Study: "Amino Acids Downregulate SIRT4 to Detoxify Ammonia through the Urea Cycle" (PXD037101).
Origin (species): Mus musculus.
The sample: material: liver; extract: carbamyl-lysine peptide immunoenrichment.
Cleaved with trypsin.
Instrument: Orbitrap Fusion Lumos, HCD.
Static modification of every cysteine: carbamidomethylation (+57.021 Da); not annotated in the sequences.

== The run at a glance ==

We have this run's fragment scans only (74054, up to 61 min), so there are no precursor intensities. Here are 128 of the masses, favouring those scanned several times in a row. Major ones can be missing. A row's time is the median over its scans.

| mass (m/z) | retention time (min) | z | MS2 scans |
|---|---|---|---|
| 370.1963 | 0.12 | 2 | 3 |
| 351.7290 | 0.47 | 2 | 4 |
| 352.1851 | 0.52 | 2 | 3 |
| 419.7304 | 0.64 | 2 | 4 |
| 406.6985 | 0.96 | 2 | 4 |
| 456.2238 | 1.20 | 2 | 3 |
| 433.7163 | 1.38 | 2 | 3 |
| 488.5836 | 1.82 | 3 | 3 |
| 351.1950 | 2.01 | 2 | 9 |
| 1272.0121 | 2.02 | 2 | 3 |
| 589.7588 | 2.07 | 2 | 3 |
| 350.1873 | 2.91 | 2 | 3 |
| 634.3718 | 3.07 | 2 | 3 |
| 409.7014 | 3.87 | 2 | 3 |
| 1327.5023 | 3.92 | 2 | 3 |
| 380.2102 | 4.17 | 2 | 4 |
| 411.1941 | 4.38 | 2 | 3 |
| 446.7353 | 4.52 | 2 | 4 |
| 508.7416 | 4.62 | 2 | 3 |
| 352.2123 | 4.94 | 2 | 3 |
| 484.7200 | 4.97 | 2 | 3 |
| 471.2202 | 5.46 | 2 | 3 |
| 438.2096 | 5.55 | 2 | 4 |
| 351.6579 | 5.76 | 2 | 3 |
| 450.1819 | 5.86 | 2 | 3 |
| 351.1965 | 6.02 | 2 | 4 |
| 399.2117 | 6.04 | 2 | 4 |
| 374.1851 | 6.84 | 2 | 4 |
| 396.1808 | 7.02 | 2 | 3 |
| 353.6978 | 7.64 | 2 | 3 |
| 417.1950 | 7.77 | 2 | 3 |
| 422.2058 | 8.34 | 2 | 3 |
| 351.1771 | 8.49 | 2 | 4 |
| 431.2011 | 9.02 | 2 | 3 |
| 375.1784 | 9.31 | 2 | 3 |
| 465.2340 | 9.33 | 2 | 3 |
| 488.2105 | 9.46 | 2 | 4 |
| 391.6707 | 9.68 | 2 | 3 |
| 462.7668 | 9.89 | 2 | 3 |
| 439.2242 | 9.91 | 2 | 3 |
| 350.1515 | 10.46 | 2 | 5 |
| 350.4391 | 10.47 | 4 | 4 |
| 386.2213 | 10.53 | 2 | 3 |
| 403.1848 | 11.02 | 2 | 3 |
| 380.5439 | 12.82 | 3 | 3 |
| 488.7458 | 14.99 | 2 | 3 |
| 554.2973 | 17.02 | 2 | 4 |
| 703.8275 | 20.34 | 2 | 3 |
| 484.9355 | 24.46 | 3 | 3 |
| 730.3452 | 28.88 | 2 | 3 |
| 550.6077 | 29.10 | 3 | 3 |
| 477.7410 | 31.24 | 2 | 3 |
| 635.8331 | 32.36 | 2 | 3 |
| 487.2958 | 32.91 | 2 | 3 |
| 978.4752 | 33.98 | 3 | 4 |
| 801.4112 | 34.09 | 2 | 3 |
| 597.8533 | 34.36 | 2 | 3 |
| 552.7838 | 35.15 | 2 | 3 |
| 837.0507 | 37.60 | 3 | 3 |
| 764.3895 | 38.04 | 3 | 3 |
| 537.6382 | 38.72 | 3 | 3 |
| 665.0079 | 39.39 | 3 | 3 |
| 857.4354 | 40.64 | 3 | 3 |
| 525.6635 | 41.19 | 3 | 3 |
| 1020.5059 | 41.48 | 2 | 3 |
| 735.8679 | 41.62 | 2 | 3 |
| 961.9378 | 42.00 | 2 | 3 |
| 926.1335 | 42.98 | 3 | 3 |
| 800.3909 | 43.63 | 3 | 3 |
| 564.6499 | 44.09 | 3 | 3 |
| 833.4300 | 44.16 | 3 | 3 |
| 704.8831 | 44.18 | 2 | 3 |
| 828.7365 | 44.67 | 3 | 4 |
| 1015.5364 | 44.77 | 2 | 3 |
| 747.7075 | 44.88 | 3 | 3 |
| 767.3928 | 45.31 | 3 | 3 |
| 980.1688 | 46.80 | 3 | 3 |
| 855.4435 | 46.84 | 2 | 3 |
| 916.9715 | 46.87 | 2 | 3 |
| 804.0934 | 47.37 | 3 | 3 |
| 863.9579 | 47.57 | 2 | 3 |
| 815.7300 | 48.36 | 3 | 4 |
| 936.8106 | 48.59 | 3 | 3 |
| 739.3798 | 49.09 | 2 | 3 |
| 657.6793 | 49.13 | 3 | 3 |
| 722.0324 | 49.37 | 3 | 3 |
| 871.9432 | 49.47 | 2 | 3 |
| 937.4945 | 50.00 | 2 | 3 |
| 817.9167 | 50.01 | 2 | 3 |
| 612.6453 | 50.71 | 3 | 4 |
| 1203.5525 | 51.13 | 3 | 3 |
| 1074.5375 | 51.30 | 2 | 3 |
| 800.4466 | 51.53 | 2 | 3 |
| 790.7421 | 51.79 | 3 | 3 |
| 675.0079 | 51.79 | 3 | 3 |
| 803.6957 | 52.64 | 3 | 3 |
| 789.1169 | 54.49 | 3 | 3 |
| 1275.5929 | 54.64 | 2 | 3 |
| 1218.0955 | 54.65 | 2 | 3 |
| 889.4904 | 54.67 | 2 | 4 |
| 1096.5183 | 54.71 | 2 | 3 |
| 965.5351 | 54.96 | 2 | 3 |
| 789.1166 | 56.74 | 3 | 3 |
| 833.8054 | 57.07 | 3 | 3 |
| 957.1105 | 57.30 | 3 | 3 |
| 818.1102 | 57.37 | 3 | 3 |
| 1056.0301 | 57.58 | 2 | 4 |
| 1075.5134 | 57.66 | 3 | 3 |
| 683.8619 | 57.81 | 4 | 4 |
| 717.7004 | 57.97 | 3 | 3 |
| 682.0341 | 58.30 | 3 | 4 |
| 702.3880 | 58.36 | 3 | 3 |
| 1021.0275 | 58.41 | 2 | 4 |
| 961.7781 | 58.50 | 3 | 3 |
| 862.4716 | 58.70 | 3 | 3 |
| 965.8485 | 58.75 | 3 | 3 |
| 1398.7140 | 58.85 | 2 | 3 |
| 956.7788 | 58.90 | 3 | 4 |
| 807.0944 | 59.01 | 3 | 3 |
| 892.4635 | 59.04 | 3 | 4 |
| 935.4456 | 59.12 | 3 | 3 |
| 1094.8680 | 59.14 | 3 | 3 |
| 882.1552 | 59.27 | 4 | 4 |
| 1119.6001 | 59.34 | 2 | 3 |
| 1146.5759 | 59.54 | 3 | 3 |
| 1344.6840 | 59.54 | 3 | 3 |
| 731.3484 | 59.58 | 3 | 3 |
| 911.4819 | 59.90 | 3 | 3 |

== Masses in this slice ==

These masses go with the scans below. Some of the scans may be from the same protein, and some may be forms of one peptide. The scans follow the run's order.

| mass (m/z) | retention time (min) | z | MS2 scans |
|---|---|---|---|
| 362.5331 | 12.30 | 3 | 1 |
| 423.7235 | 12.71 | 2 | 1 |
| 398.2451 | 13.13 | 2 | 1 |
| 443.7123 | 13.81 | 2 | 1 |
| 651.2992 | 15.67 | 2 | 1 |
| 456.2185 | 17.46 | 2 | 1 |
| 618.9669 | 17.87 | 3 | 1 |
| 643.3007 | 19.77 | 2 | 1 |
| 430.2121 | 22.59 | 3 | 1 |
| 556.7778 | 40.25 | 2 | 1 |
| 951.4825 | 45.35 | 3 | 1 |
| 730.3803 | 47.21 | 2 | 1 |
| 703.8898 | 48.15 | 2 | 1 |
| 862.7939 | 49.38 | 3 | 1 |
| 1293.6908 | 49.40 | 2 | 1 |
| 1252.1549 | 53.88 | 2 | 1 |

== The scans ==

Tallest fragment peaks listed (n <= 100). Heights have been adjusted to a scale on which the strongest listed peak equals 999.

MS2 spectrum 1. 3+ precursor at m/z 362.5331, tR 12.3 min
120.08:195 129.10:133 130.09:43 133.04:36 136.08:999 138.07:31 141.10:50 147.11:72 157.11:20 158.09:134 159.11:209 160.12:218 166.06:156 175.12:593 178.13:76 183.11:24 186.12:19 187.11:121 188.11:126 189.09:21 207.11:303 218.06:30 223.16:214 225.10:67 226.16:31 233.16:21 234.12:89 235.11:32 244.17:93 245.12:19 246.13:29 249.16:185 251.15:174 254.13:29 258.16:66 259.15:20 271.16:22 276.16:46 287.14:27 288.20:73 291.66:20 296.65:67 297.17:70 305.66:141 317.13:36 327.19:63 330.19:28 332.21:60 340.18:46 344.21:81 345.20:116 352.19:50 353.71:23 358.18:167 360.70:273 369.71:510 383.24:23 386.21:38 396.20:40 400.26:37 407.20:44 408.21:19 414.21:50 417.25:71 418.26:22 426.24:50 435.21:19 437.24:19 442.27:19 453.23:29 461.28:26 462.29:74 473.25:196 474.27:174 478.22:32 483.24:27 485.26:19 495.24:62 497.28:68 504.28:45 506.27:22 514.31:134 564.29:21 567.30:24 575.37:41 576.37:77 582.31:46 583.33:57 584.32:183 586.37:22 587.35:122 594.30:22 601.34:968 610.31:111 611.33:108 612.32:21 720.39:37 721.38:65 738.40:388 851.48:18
Ranking:
1) AYIHSNRPK	99%
Protein: Protein odr-4 homolog (Odr4, Q4PJX1)
What each peak is: 147.11 y1; 244.17 y2; 514.31 y4; 601.34 y5; 738.40 y6; 369.71 y6 2+; 851.48 y7; 426.24 y7 2+; 235.11 b2; 485.26 b4; 129.10 y1-H2O; 130.09 y1-NH3; 226.16 y2-H2O; 383.24 y3-NH3; 497.28 y4-NH3; 583.33 y5-H2O; 584.32 y5-NH3; 720.39 y6-H2O; 721.38 y6-NH3; 360.70 y6-H2O 2+; 417.25 y7-H2O 2+; 234.12 b4-H2O 2+; 207.11 a2; 223.16 internal IH-CO; 225.10 internal HS; 251.15 internal IH; 358.18 internal SNR; 414.21 internal YIH; 495.24 internal HSNR; 136.08 imm(Y)

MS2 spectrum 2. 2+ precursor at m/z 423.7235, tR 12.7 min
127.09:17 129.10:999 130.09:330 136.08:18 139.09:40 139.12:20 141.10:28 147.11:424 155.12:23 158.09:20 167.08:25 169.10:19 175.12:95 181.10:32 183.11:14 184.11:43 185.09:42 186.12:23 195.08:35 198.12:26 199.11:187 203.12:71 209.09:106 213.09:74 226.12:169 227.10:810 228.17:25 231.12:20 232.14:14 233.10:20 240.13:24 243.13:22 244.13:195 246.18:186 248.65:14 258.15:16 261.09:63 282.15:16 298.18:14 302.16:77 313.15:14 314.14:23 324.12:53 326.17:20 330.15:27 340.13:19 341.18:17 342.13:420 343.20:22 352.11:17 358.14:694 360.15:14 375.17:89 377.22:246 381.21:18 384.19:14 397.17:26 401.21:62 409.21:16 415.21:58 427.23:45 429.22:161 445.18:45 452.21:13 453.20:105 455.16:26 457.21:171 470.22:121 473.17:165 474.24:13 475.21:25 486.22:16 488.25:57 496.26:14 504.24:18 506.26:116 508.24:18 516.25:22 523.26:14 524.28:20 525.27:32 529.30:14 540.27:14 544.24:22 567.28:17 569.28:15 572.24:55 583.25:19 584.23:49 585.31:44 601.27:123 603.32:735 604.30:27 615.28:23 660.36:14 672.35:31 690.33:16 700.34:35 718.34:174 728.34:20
Ranking:
1) KDPEMVK	99%
Protein: Alanine--tRNA ligase, cytoplasmic (Aars1, Q8BGQ7)
What each peak is: 147.11 y1; 246.18 y2; 377.22 y3; 506.26 y4; 603.32 y5; 302.16 y5 2+; 718.34 y6; 244.13 b2; 341.18 b3; 470.22 b4; 601.27 b5; 700.34 b6; 129.10 y1-H2O; 130.09 y1-NH3; 228.17 y2-H2O; 488.25 y4-H2O; 585.31 y5-H2O; 226.12 b2-H2O; 227.10 b2-NH3; 452.21 b4-H2O; 453.20 b4-NH3; 583.25 b5-H2O; 584.23 b5-NH3; 415.21 precursor-NH3 2+; 185.09 internal DP-CO; 203.12 internal MV-CO; 213.09 internal DP; 231.12 internal MV; 233.10 internal EM-CO; 261.09 internal EM; 324.12 internal DPE-H2O; 340.13 internal PEM-H2O; 342.13 internal DPE; 358.14 internal PEM; 457.21 internal PEMV; 473.17 internal DPEM

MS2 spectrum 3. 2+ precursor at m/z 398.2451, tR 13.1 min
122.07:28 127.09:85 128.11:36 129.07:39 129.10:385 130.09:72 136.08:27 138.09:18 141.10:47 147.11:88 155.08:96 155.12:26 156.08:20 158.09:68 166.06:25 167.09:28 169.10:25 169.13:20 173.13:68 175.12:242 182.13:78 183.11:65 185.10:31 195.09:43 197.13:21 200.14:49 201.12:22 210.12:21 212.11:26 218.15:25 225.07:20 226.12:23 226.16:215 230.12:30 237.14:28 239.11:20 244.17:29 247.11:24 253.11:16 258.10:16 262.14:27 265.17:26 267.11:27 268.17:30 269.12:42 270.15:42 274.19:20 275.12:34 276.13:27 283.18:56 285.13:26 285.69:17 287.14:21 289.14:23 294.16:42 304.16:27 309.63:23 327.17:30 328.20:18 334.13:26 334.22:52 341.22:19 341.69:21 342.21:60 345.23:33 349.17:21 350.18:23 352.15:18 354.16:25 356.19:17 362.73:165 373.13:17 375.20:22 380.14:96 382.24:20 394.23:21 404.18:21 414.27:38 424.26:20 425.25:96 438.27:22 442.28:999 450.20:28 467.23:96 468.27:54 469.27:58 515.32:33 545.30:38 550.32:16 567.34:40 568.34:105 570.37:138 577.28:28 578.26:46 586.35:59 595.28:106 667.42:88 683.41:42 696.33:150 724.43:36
Ranking:
1) AGPKPGLR	99%
Protein: Vitamin K-dependent gamma-carboxylase (Ggcx, Q9QYC7)
What each peak is: 175.12 y1; 345.23 y3; 442.28 y4; 570.37 y5; 285.69 y5 2+; 667.42 y6; 334.22 y6 2+; 362.73 y7 2+; 129.07 b2; 158.09 y1-NH3; 328.20 y3-NH3; 425.25 y4-NH3; 169.10 b4-NH3 2+; 268.17 internal PGL; 283.18 internal GPK

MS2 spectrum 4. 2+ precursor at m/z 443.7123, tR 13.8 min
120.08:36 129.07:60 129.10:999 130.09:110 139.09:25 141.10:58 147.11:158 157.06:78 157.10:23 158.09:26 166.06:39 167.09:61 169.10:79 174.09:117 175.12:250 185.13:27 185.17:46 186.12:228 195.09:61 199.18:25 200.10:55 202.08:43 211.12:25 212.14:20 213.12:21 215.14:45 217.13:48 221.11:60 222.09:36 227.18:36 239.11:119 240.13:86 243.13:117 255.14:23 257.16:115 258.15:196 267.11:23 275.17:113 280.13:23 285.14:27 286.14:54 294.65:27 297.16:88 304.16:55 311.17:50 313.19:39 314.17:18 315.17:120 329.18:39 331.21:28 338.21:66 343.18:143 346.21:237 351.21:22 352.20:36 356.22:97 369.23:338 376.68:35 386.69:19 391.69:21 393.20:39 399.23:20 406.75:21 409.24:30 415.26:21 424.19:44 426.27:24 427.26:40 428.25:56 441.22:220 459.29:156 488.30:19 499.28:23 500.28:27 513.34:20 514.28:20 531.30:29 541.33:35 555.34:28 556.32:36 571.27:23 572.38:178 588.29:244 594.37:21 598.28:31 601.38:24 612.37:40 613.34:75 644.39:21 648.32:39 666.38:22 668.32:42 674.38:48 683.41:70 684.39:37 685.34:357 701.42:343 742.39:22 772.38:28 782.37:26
Ranking:
1) NSPFHER	99%
Protein: Vitamin K-dependent gamma-carboxylase (Ggcx, Q9QYC7)
What each peak is: 175.12 y1; 304.16 y2; 441.22 y3; 588.29 y4; 294.65 y4 2+; 685.34 y5; 343.18 y5 2+; 772.38 y6; 386.69 y6 2+; 202.08 b2; 158.09 y1-NH3; 424.19 y3-NH3; 571.27 y4-NH3; 668.32 y5-NH3; 174.09 a2; 120.08 imm(F)
Probable second peptide in the scan: GSEGPQGVR, charge 2, m/z 443.72; its peaks: 331.21 y3; 556.32 y5; 613.34 y6; 742.39 y7

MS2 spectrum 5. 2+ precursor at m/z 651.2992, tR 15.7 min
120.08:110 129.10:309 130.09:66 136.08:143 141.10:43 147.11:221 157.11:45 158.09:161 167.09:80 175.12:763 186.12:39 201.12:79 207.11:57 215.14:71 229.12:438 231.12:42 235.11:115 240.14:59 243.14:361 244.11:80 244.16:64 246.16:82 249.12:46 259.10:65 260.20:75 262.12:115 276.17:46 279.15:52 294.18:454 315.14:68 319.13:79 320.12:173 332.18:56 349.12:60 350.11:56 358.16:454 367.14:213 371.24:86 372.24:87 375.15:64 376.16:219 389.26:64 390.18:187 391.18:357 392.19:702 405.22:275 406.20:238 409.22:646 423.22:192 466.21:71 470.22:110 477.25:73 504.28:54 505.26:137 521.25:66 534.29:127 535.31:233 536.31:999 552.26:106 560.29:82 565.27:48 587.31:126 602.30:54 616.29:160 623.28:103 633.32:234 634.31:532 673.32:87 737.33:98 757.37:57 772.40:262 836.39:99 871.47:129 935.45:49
Ranking:
1) DNHVVAAGSM(ox)ER	90%
Protein: Nicotinate-nucleotide pyrophosphorylase [carboxylating] (Qprt, Q91X91)
What each peak is: 175.12 y1; 737.33 y7; 836.39 y8; 367.14 b3; 466.21 b4; 565.27 b5; 157.11 y1-H2O; 158.09 y1-NH3; 772.40 y8-CH4SO; 871.47 y9-CH4SO; 349.12 b3-H2O; 350.11 b3-NH3

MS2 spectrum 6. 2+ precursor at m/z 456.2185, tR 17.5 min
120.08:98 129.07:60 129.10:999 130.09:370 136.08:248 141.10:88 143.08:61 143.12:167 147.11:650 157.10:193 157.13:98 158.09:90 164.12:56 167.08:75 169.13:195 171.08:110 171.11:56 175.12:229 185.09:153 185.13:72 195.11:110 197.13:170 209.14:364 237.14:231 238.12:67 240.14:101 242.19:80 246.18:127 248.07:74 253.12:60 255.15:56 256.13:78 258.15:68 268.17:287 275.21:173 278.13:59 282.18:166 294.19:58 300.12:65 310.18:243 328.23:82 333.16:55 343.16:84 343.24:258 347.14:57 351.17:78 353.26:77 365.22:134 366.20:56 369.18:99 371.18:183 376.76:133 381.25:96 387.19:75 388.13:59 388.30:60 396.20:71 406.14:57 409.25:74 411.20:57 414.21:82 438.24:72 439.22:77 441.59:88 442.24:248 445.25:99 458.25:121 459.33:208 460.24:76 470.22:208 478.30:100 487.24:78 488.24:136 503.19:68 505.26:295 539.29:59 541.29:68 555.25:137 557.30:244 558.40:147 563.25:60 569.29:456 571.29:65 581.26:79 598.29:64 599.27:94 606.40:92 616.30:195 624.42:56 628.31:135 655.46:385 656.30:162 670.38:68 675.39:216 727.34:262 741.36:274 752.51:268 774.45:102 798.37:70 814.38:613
Ranking:
1) PSASCVYK	99%
Protein: Vitamin K-dependent gamma-carboxylase (Ggcx, Q9QYC7)
What each peak is: 147.11 y1; 310.18 y2; 409.25 y3; 656.30 y5; 727.34 y6; 814.38 y7; 185.09 b2; 256.13 b3; 503.19 b5; 129.10 y1-H2O; 130.09 y1-NH3; 167.08 b2-H2O; 238.12 b3-H2O; 157.10 a2; 347.14 internal SCV; 406.14 internal SASC; 136.08 imm(Y)

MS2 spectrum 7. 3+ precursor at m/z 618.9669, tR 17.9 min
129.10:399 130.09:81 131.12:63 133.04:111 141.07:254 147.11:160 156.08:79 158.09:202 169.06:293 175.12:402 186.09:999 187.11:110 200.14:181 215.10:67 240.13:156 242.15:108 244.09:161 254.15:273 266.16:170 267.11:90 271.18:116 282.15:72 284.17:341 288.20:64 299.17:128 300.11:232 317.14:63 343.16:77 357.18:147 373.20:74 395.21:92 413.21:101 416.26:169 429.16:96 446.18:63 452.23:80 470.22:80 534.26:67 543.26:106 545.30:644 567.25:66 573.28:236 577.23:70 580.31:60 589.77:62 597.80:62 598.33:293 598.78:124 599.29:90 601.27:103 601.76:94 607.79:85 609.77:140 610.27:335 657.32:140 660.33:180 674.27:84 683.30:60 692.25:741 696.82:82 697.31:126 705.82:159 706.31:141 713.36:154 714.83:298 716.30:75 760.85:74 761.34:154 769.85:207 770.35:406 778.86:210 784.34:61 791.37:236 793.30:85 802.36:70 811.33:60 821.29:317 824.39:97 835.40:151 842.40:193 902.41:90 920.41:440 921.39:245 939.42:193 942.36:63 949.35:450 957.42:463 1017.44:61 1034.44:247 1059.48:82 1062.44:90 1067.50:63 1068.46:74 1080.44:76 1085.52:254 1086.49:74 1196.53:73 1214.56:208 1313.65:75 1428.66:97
Ranking:
1) ANIQDVEKDEDGKEHK	99%
Protein: High mobility group nucleosome-binding domain-containing protein 5 (Hmgn5, Q9JL35)
What each peak is: 147.11 y1; 284.17 y2; 413.21 y3; 598.33 y5; 713.36 y6; 357.18 y6 2+; 842.40 y7; 957.42 y8; 1085.52 y9; 543.26 y9 2+; 1214.56 y10; 607.79 y10 2+; 1313.65 y11; 657.32 y11 2+; 1428.66 y12; 714.83 y12 2+; 778.86 y13 2+; 835.40 y14 2+; 186.09 b2; 299.17 b3; 129.10 y1-H2O; 130.09 y1-NH3; 266.16 y2-H2O; 395.21 y3-H2O; 824.39 y7-H2O; 939.42 y8-H2O; 1067.50 y9-H2O; 534.26 y9-H2O 2+; 598.78 y10-H2O 2+; 705.82 y12-H2O 2+; 706.31 y12-NH3 2+; 769.85 y13-H2O 2+; 169.06 b2-NH3; 282.15 b3-NH3; 158.09 a2; 271.18 a3; 187.11 internal DV-CO; 215.10 internal DV; 242.15 internal IQ; 244.09 internal QD; 267.11 internal EH; 343.16 internal QDV; 452.23 internal GKEH
Probable second peptide in the scan: CREMDEQIR, charge 2, m/z 618.78; its peaks: 175.12 y1; 288.20 y2; 416.26 y3; 446.18 b3; 545.30 y4; 577.23 b4; 660.33 y5; 692.25 b5; 791.37 y6; 821.29 b6; 920.41 y7; 949.35 b7; 1062.44 b8

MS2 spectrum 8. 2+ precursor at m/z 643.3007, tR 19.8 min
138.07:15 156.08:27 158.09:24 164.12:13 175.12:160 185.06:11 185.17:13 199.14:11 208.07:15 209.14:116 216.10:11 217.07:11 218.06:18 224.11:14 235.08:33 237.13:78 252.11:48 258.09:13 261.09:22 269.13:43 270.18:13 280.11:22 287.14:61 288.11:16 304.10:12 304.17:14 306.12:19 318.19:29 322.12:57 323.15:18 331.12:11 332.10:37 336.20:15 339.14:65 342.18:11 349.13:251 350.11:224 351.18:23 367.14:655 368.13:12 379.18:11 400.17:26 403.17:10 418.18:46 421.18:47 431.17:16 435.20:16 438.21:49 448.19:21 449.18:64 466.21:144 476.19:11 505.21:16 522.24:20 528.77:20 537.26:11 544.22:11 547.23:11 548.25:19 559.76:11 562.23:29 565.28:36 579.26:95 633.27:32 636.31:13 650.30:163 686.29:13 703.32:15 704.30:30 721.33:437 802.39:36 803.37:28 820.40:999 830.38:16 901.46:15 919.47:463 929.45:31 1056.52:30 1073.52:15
Against scan 5, the neutral mass is about 16.00 Da lighter. The peaks in common include scan 5's b3, b4, b5 and y1. Moved by the same mass: scan 5's y7 to 721.33, y8 to 820.40.
Ranking:
1) DNHVVAAGSMER	99%
Protein: Nicotinate-nucleotide pyrophosphorylase [carboxylating] (Qprt, Q91X91)
What each peak is: 175.12 y1; 304.17 y2; 435.20 y3; 522.24 y4; 579.26 y5; 650.30 y6; 721.33 y7; 820.40 y8; 919.47 y9; 1056.52 y10; 528.77 y10 2+; 367.14 b3; 466.21 b4; 565.28 b5; 636.31 b6; 158.09 y1-NH3; 287.14 y2-NH3; 418.18 y3-NH3; 505.21 y4-NH3; 562.23 y5-NH3; 633.27 y6-NH3; 703.32 y7-H2O; 704.30 y7-NH3; 802.39 y8-H2O; 803.37 y8-NH3; 901.46 y9-H2O; 349.13 b3-H2O; 350.11 b3-NH3; 448.19 b4-H2O; 449.18 b4-NH3; 548.25 b5-NH3; 339.14 a3; 438.21 a4; 199.14 internal VV; 209.14 internal HV-CO; 216.10 internal AGS; 224.11 internal NH-CO; 237.13 internal HV; 252.11 internal NH; 261.09 internal ME; 270.18 internal VVA; 336.20 internal HVV; 351.18 internal NHV

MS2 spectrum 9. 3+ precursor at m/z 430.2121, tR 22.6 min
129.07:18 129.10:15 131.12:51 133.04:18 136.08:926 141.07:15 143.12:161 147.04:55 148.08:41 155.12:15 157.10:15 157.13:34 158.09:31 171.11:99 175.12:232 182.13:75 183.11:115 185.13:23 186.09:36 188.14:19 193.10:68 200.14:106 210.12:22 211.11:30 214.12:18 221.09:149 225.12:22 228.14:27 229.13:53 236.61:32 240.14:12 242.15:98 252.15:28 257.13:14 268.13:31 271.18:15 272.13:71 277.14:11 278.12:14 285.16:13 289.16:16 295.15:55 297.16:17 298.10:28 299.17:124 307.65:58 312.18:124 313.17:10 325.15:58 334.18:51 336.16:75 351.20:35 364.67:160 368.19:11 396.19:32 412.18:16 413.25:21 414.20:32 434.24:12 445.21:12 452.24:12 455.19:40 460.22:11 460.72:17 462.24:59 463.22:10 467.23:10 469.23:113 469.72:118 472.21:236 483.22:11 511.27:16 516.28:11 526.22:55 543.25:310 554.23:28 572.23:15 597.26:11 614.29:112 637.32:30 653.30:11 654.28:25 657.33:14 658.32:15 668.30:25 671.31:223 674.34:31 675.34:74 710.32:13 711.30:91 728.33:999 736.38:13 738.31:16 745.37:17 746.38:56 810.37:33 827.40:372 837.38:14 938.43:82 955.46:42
Ranking:
1) YGLQVGGAACHR	99%
Protein: Nicotinate-nucleotide pyrophosphorylase [carboxylating] (Qprt, Q91X91)
What each peak is: 175.12 y1; 312.18 y2; 472.21 y3; 236.61 y3 2+; 543.25 y4; 272.13 y4 2+; 614.29 y5; 307.65 y5 2+; 671.31 y6; 336.16 y6 2+; 728.33 y7; 364.67 y7 2+; 827.40 y8; 414.20 y8 2+; 955.46 y9; 221.09 b2; 334.18 b3; 462.24 b4; 675.34 b7; 158.09 y1-NH3; 295.15 y2-NH3; 455.19 y3-NH3; 526.22 y4-NH3; 597.26 y5-NH3; 654.28 y6-NH3; 711.30 y7-NH3; 810.37 y8-NH3; 938.43 y9-NH3; 469.72 y9-NH3 2+; 445.21 b4-NH3; 657.33 b7-H2O; 658.32 b7-NH3; 193.10 a2; 129.07 internal GA; 129.10 internal VG-CO; 143.12 internal GL-CO; 157.10 internal VG; 171.11 internal GL; 186.09 internal GGA; 200.14 internal QV-CO; 214.12 internal VGG; 228.14 internal QV; 242.15 internal LQ; 257.13 internal GGAA; 285.16 internal QVG; 298.10 internal CH; 299.17 internal GLQ; 133.04 imm(C(cam)); 136.08 imm(Y)

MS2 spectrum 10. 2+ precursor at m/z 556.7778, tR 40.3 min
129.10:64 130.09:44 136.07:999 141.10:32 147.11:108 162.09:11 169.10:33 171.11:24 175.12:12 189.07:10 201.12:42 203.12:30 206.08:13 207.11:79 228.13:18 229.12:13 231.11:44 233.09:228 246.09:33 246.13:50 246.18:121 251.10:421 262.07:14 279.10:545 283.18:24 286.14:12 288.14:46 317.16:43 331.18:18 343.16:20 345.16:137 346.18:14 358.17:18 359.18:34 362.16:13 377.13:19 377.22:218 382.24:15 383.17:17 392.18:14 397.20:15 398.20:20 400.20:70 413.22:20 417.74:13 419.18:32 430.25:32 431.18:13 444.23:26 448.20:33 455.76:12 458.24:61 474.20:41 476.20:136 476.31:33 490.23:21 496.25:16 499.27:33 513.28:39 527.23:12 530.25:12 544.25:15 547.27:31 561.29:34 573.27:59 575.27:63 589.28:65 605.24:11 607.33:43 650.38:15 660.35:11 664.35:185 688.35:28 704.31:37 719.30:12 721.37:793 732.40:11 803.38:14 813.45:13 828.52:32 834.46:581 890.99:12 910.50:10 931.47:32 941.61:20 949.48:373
Ranking:
1) YDLGGMVMVK	99%
Protein: Nicotinate-nucleotide pyrophosphorylase [carboxylating] (Qprt, Q91X91)
What each peak is: 147.11 y1; 246.18 y2; 377.22 y3; 607.33 y5; 664.35 y6; 721.37 y7; 834.46 y8; 417.74 y8 2+; 949.48 y9; 279.10 b2; 392.18 b3; 129.10 y1-H2O; 130.09 y1-NH3; 931.47 y9-H2O; 251.10 a2; 171.11 internal LG; 189.07 internal GM; 203.12 internal MV-CO; 228.13 internal LGG; 231.11 internal MV; 288.14 internal GMV; 345.16 internal GGMV; 359.18 internal LGGM; 362.16 internal MVM; 419.18 internal GMVM; 136.07 imm(Y)

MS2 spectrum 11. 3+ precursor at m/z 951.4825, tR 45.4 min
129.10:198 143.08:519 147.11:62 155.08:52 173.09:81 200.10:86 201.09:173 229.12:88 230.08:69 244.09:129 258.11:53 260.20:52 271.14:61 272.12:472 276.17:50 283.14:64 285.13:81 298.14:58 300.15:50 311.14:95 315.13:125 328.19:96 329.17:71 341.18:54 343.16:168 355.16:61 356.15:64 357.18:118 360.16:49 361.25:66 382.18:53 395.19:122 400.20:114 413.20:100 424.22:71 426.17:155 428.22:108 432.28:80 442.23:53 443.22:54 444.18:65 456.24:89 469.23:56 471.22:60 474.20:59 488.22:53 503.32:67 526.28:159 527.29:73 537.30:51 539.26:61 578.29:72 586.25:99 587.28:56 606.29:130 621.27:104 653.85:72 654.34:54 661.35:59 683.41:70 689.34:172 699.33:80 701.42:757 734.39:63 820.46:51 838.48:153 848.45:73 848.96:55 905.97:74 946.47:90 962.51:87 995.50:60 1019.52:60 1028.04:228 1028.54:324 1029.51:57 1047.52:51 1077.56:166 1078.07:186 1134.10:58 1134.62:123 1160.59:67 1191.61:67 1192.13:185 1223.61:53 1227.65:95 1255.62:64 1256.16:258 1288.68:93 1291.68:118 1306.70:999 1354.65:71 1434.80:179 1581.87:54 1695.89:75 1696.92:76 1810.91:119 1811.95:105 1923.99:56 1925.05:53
Ranking:
1) AAEAGADLVMLDNFKPEELHPTAATLK	90%
Protein: Nicotinate-nucleotide pyrophosphorylase [carboxylating] (Qprt, Q91X91)
What each peak is: 147.11 y1; 260.20 y2; 361.25 y3; 432.28 y4; 503.32 y5; 701.42 y7; 838.48 y8; 1306.70 y12; 653.85 y12 2+; 1434.80 y13; 1581.87 y14; 1695.89 y15; 848.45 y15 2+; 1810.91 y16; 905.97 y16 2+; 1923.99 y17; 962.51 y17 2+; 1028.04 y18 2+; 1077.56 y19 2+; 1134.10 y20 2+; 1191.61 y21 2+; 143.08 b2; 272.12 b3; 343.16 b4; 471.22 b6; 586.25 b7; 699.33 b8; 129.10 y1-H2O; 683.41 y7-H2O; 820.46 y8-H2O; 1288.68 y12-H2O; 1019.52 y18-NH3 2+; 443.22 a6; 155.08 internal TA-H2O; 173.09 internal TA; 200.10 internal AGA; 201.09 internal AE; 229.12 internal DL; 230.08 internal DN; 244.09 internal GAD; 258.11 internal EAG; 276.17 internal FK; 315.13 internal AGAD; 328.19 internal DLV; 341.18 internal PTAA; 356.15 internal PEE; 357.18 internal GADL; 360.16 internal MLD; 442.23 internal PTAAT; 469.23 internal PEEL; 474.20 internal MLDN; 606.29 internal PEELH; 1028.54 y18 2+ M+1

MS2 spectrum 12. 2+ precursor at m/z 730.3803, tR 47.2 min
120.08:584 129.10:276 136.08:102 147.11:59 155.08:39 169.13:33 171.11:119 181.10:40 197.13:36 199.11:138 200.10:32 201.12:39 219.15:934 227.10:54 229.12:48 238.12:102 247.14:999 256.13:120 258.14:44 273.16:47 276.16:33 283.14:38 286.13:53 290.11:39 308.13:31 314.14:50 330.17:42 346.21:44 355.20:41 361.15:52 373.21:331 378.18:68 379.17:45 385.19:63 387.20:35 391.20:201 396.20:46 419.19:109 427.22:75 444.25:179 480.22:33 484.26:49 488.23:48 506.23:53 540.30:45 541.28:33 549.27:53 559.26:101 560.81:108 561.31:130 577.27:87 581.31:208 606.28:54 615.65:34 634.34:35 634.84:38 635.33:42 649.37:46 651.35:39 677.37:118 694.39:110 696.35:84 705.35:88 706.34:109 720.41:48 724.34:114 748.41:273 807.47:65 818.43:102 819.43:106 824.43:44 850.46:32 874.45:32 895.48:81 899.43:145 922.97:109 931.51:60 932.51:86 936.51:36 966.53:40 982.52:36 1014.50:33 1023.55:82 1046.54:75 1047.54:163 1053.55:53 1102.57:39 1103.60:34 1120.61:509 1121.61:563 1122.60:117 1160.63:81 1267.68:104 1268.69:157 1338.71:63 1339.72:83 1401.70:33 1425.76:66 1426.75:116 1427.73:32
Ranking:
1) AGATLDILVENMGR	90%
Protein: Beta-galactosidase (Glb1, P23780)
What each peak is: 606.28 y5; 705.35 y6; 818.43 y7; 931.51 y8; 1046.54 y9; 200.10 b3; 283.14 b4-H2O; 819.43 y7 M+1
Probable second peptide in the scan: VFVPTGYSAFPSEILHAPEK, charge 3, m/z 730.38; its peaks: 247.14 b2; 346.21 b3; 373.21 y3; 581.31 y5; 694.39 y6; 1023.55 y9; 1120.61 y10; 1267.68 y11; 1338.71 y12; 1425.76 y13

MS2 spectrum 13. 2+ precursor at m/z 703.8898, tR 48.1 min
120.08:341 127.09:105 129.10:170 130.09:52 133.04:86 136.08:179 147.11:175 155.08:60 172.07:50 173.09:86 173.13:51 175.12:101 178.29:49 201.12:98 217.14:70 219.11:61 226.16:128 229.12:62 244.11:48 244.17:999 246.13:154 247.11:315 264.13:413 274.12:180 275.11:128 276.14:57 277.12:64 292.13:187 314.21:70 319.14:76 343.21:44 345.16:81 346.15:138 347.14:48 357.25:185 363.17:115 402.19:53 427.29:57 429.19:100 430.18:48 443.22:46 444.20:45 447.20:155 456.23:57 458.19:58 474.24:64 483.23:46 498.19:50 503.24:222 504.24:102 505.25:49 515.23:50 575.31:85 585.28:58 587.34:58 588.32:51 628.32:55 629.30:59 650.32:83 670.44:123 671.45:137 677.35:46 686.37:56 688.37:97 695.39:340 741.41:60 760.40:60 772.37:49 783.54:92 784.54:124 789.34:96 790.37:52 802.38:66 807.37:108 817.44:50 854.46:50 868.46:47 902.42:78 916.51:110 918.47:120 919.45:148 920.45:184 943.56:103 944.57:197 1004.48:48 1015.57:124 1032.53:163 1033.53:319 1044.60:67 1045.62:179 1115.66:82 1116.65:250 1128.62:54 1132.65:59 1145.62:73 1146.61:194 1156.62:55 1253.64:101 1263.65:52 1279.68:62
Ranking:
1) QYATCLSLLLPK	99%
Protein: Vitamin K-dependent gamma-carboxylase (Ggcx, Q9QYC7)
What each peak is: 147.11 y1; 244.17 y2; 357.25 y3; 783.54 y7; 943.56 y8; 1044.60 y9; 1115.66 y10; 292.13 b2; 363.17 b3; 129.10 y1-H2O; 130.09 y1-NH3; 226.16 y2-H2O; 274.12 b2-H2O; 345.16 b3-H2O; 919.45 b8-H2O; 1032.53 b9-H2O; 1145.62 b10-H2O; 264.13 a2; 695.39 precursor-NH3 2+; 314.21 internal LSL; 427.29 internal LSLL; 133.04 imm(C(cam)); 136.08 imm(Y)

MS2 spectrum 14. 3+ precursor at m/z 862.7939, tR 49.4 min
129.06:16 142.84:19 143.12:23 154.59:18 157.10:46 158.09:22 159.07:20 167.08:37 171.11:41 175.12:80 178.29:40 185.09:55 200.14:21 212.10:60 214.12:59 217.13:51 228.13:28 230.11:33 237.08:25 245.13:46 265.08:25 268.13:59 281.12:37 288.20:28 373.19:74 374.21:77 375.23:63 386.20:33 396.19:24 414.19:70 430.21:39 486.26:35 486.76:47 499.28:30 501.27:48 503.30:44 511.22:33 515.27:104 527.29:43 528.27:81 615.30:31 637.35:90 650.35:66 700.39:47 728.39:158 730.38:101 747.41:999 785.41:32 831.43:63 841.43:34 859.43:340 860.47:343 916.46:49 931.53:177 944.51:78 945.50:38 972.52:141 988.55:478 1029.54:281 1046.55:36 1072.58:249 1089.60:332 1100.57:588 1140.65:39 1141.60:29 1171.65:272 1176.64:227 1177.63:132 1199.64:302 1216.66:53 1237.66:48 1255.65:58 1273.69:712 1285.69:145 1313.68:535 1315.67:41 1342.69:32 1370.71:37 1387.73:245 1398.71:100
Ranking:
1) IREESLMLGAVNPSTGALPFQSLR	99%
Protein: Guanidino acid hydrolase, mitochondrial (Agmat, A2AS89)
What each peak is: 175.12 y1; 288.20 y2; 375.23 y3; 503.30 y4; 650.35 y5; 747.41 y6; 374.21 y6 2+; 931.53 y8; 988.55 y9; 1089.60 y10; 1176.64 y11; 1273.69 y12; 637.35 y12 2+; 1387.73 y13; 528.27 b4; 728.39 b6; 859.43 b7; 430.21 b7 2+; 972.52 b8; 486.76 b8 2+; 1029.54 b9; 515.27 b9 2+; 1100.57 b10; 1199.64 b11; 1313.68 b12; 158.09 y1-NH3; 486.26 y4-NH3; 730.38 y6-NH3; 1072.58 y10-NH3; 1370.71 y13-NH3; 841.43 b7-H2O; 831.43 a7; 1171.65 a11; 1285.69 a12; 143.12 internal LG-CO; 157.10 internal PS-CO; 159.07 internal TG; 167.08 internal PS-H2O; 171.11 internal LG; 185.09 internal PS; 212.10 internal NP; 214.12 internal VN; 217.13 internal LM-CO; 228.13 internal GAV; 230.11 internal TGA; 245.13 internal LM; 373.19 internal PFQ; 414.19 internal PSTGA

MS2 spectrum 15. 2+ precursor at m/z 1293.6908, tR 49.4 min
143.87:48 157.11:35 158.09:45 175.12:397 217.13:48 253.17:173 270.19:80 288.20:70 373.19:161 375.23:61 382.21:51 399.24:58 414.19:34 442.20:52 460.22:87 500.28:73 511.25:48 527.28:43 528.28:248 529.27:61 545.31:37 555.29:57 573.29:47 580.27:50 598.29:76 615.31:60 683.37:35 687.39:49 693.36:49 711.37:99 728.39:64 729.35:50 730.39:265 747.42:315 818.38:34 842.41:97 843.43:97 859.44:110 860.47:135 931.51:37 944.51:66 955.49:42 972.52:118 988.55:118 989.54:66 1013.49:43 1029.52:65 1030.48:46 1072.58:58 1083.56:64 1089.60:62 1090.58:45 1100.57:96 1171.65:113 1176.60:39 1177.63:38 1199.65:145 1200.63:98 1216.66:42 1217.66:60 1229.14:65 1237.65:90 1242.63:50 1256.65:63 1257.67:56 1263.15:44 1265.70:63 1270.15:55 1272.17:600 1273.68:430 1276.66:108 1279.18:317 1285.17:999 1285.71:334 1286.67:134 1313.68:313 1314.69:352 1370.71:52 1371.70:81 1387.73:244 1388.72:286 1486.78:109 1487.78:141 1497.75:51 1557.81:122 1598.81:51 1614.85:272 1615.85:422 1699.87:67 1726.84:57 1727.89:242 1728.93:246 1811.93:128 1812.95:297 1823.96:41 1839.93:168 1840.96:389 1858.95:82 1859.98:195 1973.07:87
The same neutral mass as scan 14, at another charge and at about the same time. Recurring here: scan 14's y1, y2, y3, y6, y9, y10, y12 and y13.
Ranking:
1) IREESLMLGAVNPSTGALPFQSLR	99%
Protein: Guanidino acid hydrolase, mitochondrial (Agmat, A2AS89)
What each peak is: 175.12 y1; 288.20 y2; 375.23 y3; 747.42 y6; 988.55 y9; 1089.60 y10; 1273.68 y12; 1387.73 y13; 1486.78 y14; 1557.81 y15; 1614.85 y16; 1858.95 y18; 270.19 b2; 399.24 b3; 528.28 b4; 615.31 b5; 728.39 b6; 859.44 b7; 972.52 b8; 1029.52 b9; 1100.57 b10; 1199.65 b11; 1313.68 b12; 1497.75 b14; 1598.81 b15; 1839.93 b18; 157.11 y1-H2O; 158.09 y1-NH3; 730.39 y6-NH3; 1072.58 y10-NH3; 1256.65 y12-NH3; 1370.71 y13-NH3; 1840.96 y18-H2O; 253.17 b2-NH3; 382.21 b3-NH3; 511.25 b4-NH3; 598.29 b5-NH3; 711.37 b6-NH3; 842.41 b7-NH3; 955.49 b8-NH3; 1083.56 b10-NH3; 500.28 a4; 1171.65 a11; 1285.17 precursor-NH3 2+; 373.19 internal PFQ; 460.22 internal PFQS; 527.28 internal PSTGAL; 1314.69 b12 M+1; 1388.72 y13 M+1; 1487.78 y14 M+1; 1615.85 y16 M+1

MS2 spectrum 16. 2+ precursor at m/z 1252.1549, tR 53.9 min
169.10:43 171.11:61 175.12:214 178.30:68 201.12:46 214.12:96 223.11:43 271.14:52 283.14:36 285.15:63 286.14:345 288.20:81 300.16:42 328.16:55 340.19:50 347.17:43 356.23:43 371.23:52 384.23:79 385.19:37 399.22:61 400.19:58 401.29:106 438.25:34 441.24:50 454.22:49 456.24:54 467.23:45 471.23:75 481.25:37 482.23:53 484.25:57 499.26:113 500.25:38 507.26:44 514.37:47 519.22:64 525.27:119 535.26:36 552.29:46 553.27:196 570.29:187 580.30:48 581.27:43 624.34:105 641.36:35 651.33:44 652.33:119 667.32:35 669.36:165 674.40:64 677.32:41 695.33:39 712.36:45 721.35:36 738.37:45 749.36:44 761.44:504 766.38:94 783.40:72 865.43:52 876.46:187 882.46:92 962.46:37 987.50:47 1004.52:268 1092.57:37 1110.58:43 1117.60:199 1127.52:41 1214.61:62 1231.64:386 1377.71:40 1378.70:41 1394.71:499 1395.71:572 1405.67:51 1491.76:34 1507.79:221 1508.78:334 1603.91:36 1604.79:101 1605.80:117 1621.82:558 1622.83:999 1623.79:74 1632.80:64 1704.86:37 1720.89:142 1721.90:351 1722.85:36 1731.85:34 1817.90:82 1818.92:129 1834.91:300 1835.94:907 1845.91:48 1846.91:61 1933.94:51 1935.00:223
Ranking:
1) VADLGNVNVNLYNLQDSCLLIR	99%
Protein: Guanidino acid hydrolase, mitochondrial (Agmat, A2AS89)
What each peak is: 175.12 y1; 288.20 y2; 401.29 y3; 514.37 y4; 674.40 y5; 761.44 y6; 876.46 y7; 1004.52 y8; 1117.60 y9; 1231.64 y10; 1394.71 y11; 1507.79 y12; 1621.82 y13; 1720.89 y14; 1834.91 y15; 171.11 b2; 286.14 b3; 399.22 b4; 456.24 b5; 570.29 b6; 669.36 b7; 783.40 b8; 882.46 b9; 987.50 y8-NH3; 1214.61 y10-NH3; 1604.79 y13-NH3; 1817.90 y15-NH3; 553.27 b6-NH3; 652.33 b7-NH3; 766.38 b8-NH3; 865.43 b9-NH3; 1092.57 b11-NH3; 371.23 a4; 641.36 a7; 214.12 internal NV; 271.14 internal GNV; 285.15 internal LGN; 300.16 internal ADL; 328.16 internal NVN; 1395.71 y11 M+1; 1508.78 y12 M+1; 1605.80 y13-NH3 M+1; 1622.83 y13 M+1

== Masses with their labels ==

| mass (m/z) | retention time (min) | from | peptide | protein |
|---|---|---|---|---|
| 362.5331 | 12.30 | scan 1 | AYIHSNRPK | Odr4 |
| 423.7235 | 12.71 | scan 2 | KDPEMVK | Aars1 |
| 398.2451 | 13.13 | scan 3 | AGPKPGLR | Ggcx |
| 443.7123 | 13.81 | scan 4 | NSPFHER | Ggcx |
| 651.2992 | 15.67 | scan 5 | DNHVVAAGSM(ox)ER | Qprt |
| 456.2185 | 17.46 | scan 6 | PSASCVYK | Ggcx |
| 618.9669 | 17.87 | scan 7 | ANIQDVEKDEDGKEHK | Hmgn5 |
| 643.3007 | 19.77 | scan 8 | DNHVVAAGSMER | Qprt |
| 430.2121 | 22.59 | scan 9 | YGLQVGGAACHR | Qprt |
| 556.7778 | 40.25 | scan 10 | YDLGGMVMVK | Qprt |
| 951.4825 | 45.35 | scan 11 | AAEAGADLVMLDNFKPEELHPTAATLK | Qprt |
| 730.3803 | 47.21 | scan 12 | AGATLDILVENMGR | Glb1 |
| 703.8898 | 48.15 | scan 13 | QYATCLSLLLPK | Ggcx |
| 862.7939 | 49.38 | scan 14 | IREESLMLGAVNPSTGALPFQSLR | Agmat |
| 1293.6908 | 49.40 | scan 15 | IREESLMLGAVNPSTGALPFQSLR | Agmat |
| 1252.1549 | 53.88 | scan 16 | VADLGNVNVNLYNLQDSCLLIR | Agmat |

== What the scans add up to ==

- Scans 3, 4, 6 and 13: 4 peptides of Vitamin K-dependent gamma-carboxylase (Ggcx, Q9QYC7). These scans cover residues 339-346, 352-359, 446-457 and 674-680 of its 757 residues.
- Scans 5, 8, 9, 10 and 11: 4 peptides of Nicotinate-nucleotide pyrophosphorylase [carboxylating] (Qprt, Q91X91). These scans cover residues 150-183 and 211-237 of its 299 residues.
- Scans 14, 15 and 16: 2 peptides of Guanidino acid hydrolase, mitochondrial (Agmat, A2AS89). These scans cover residues 103-148 of its 358 residues.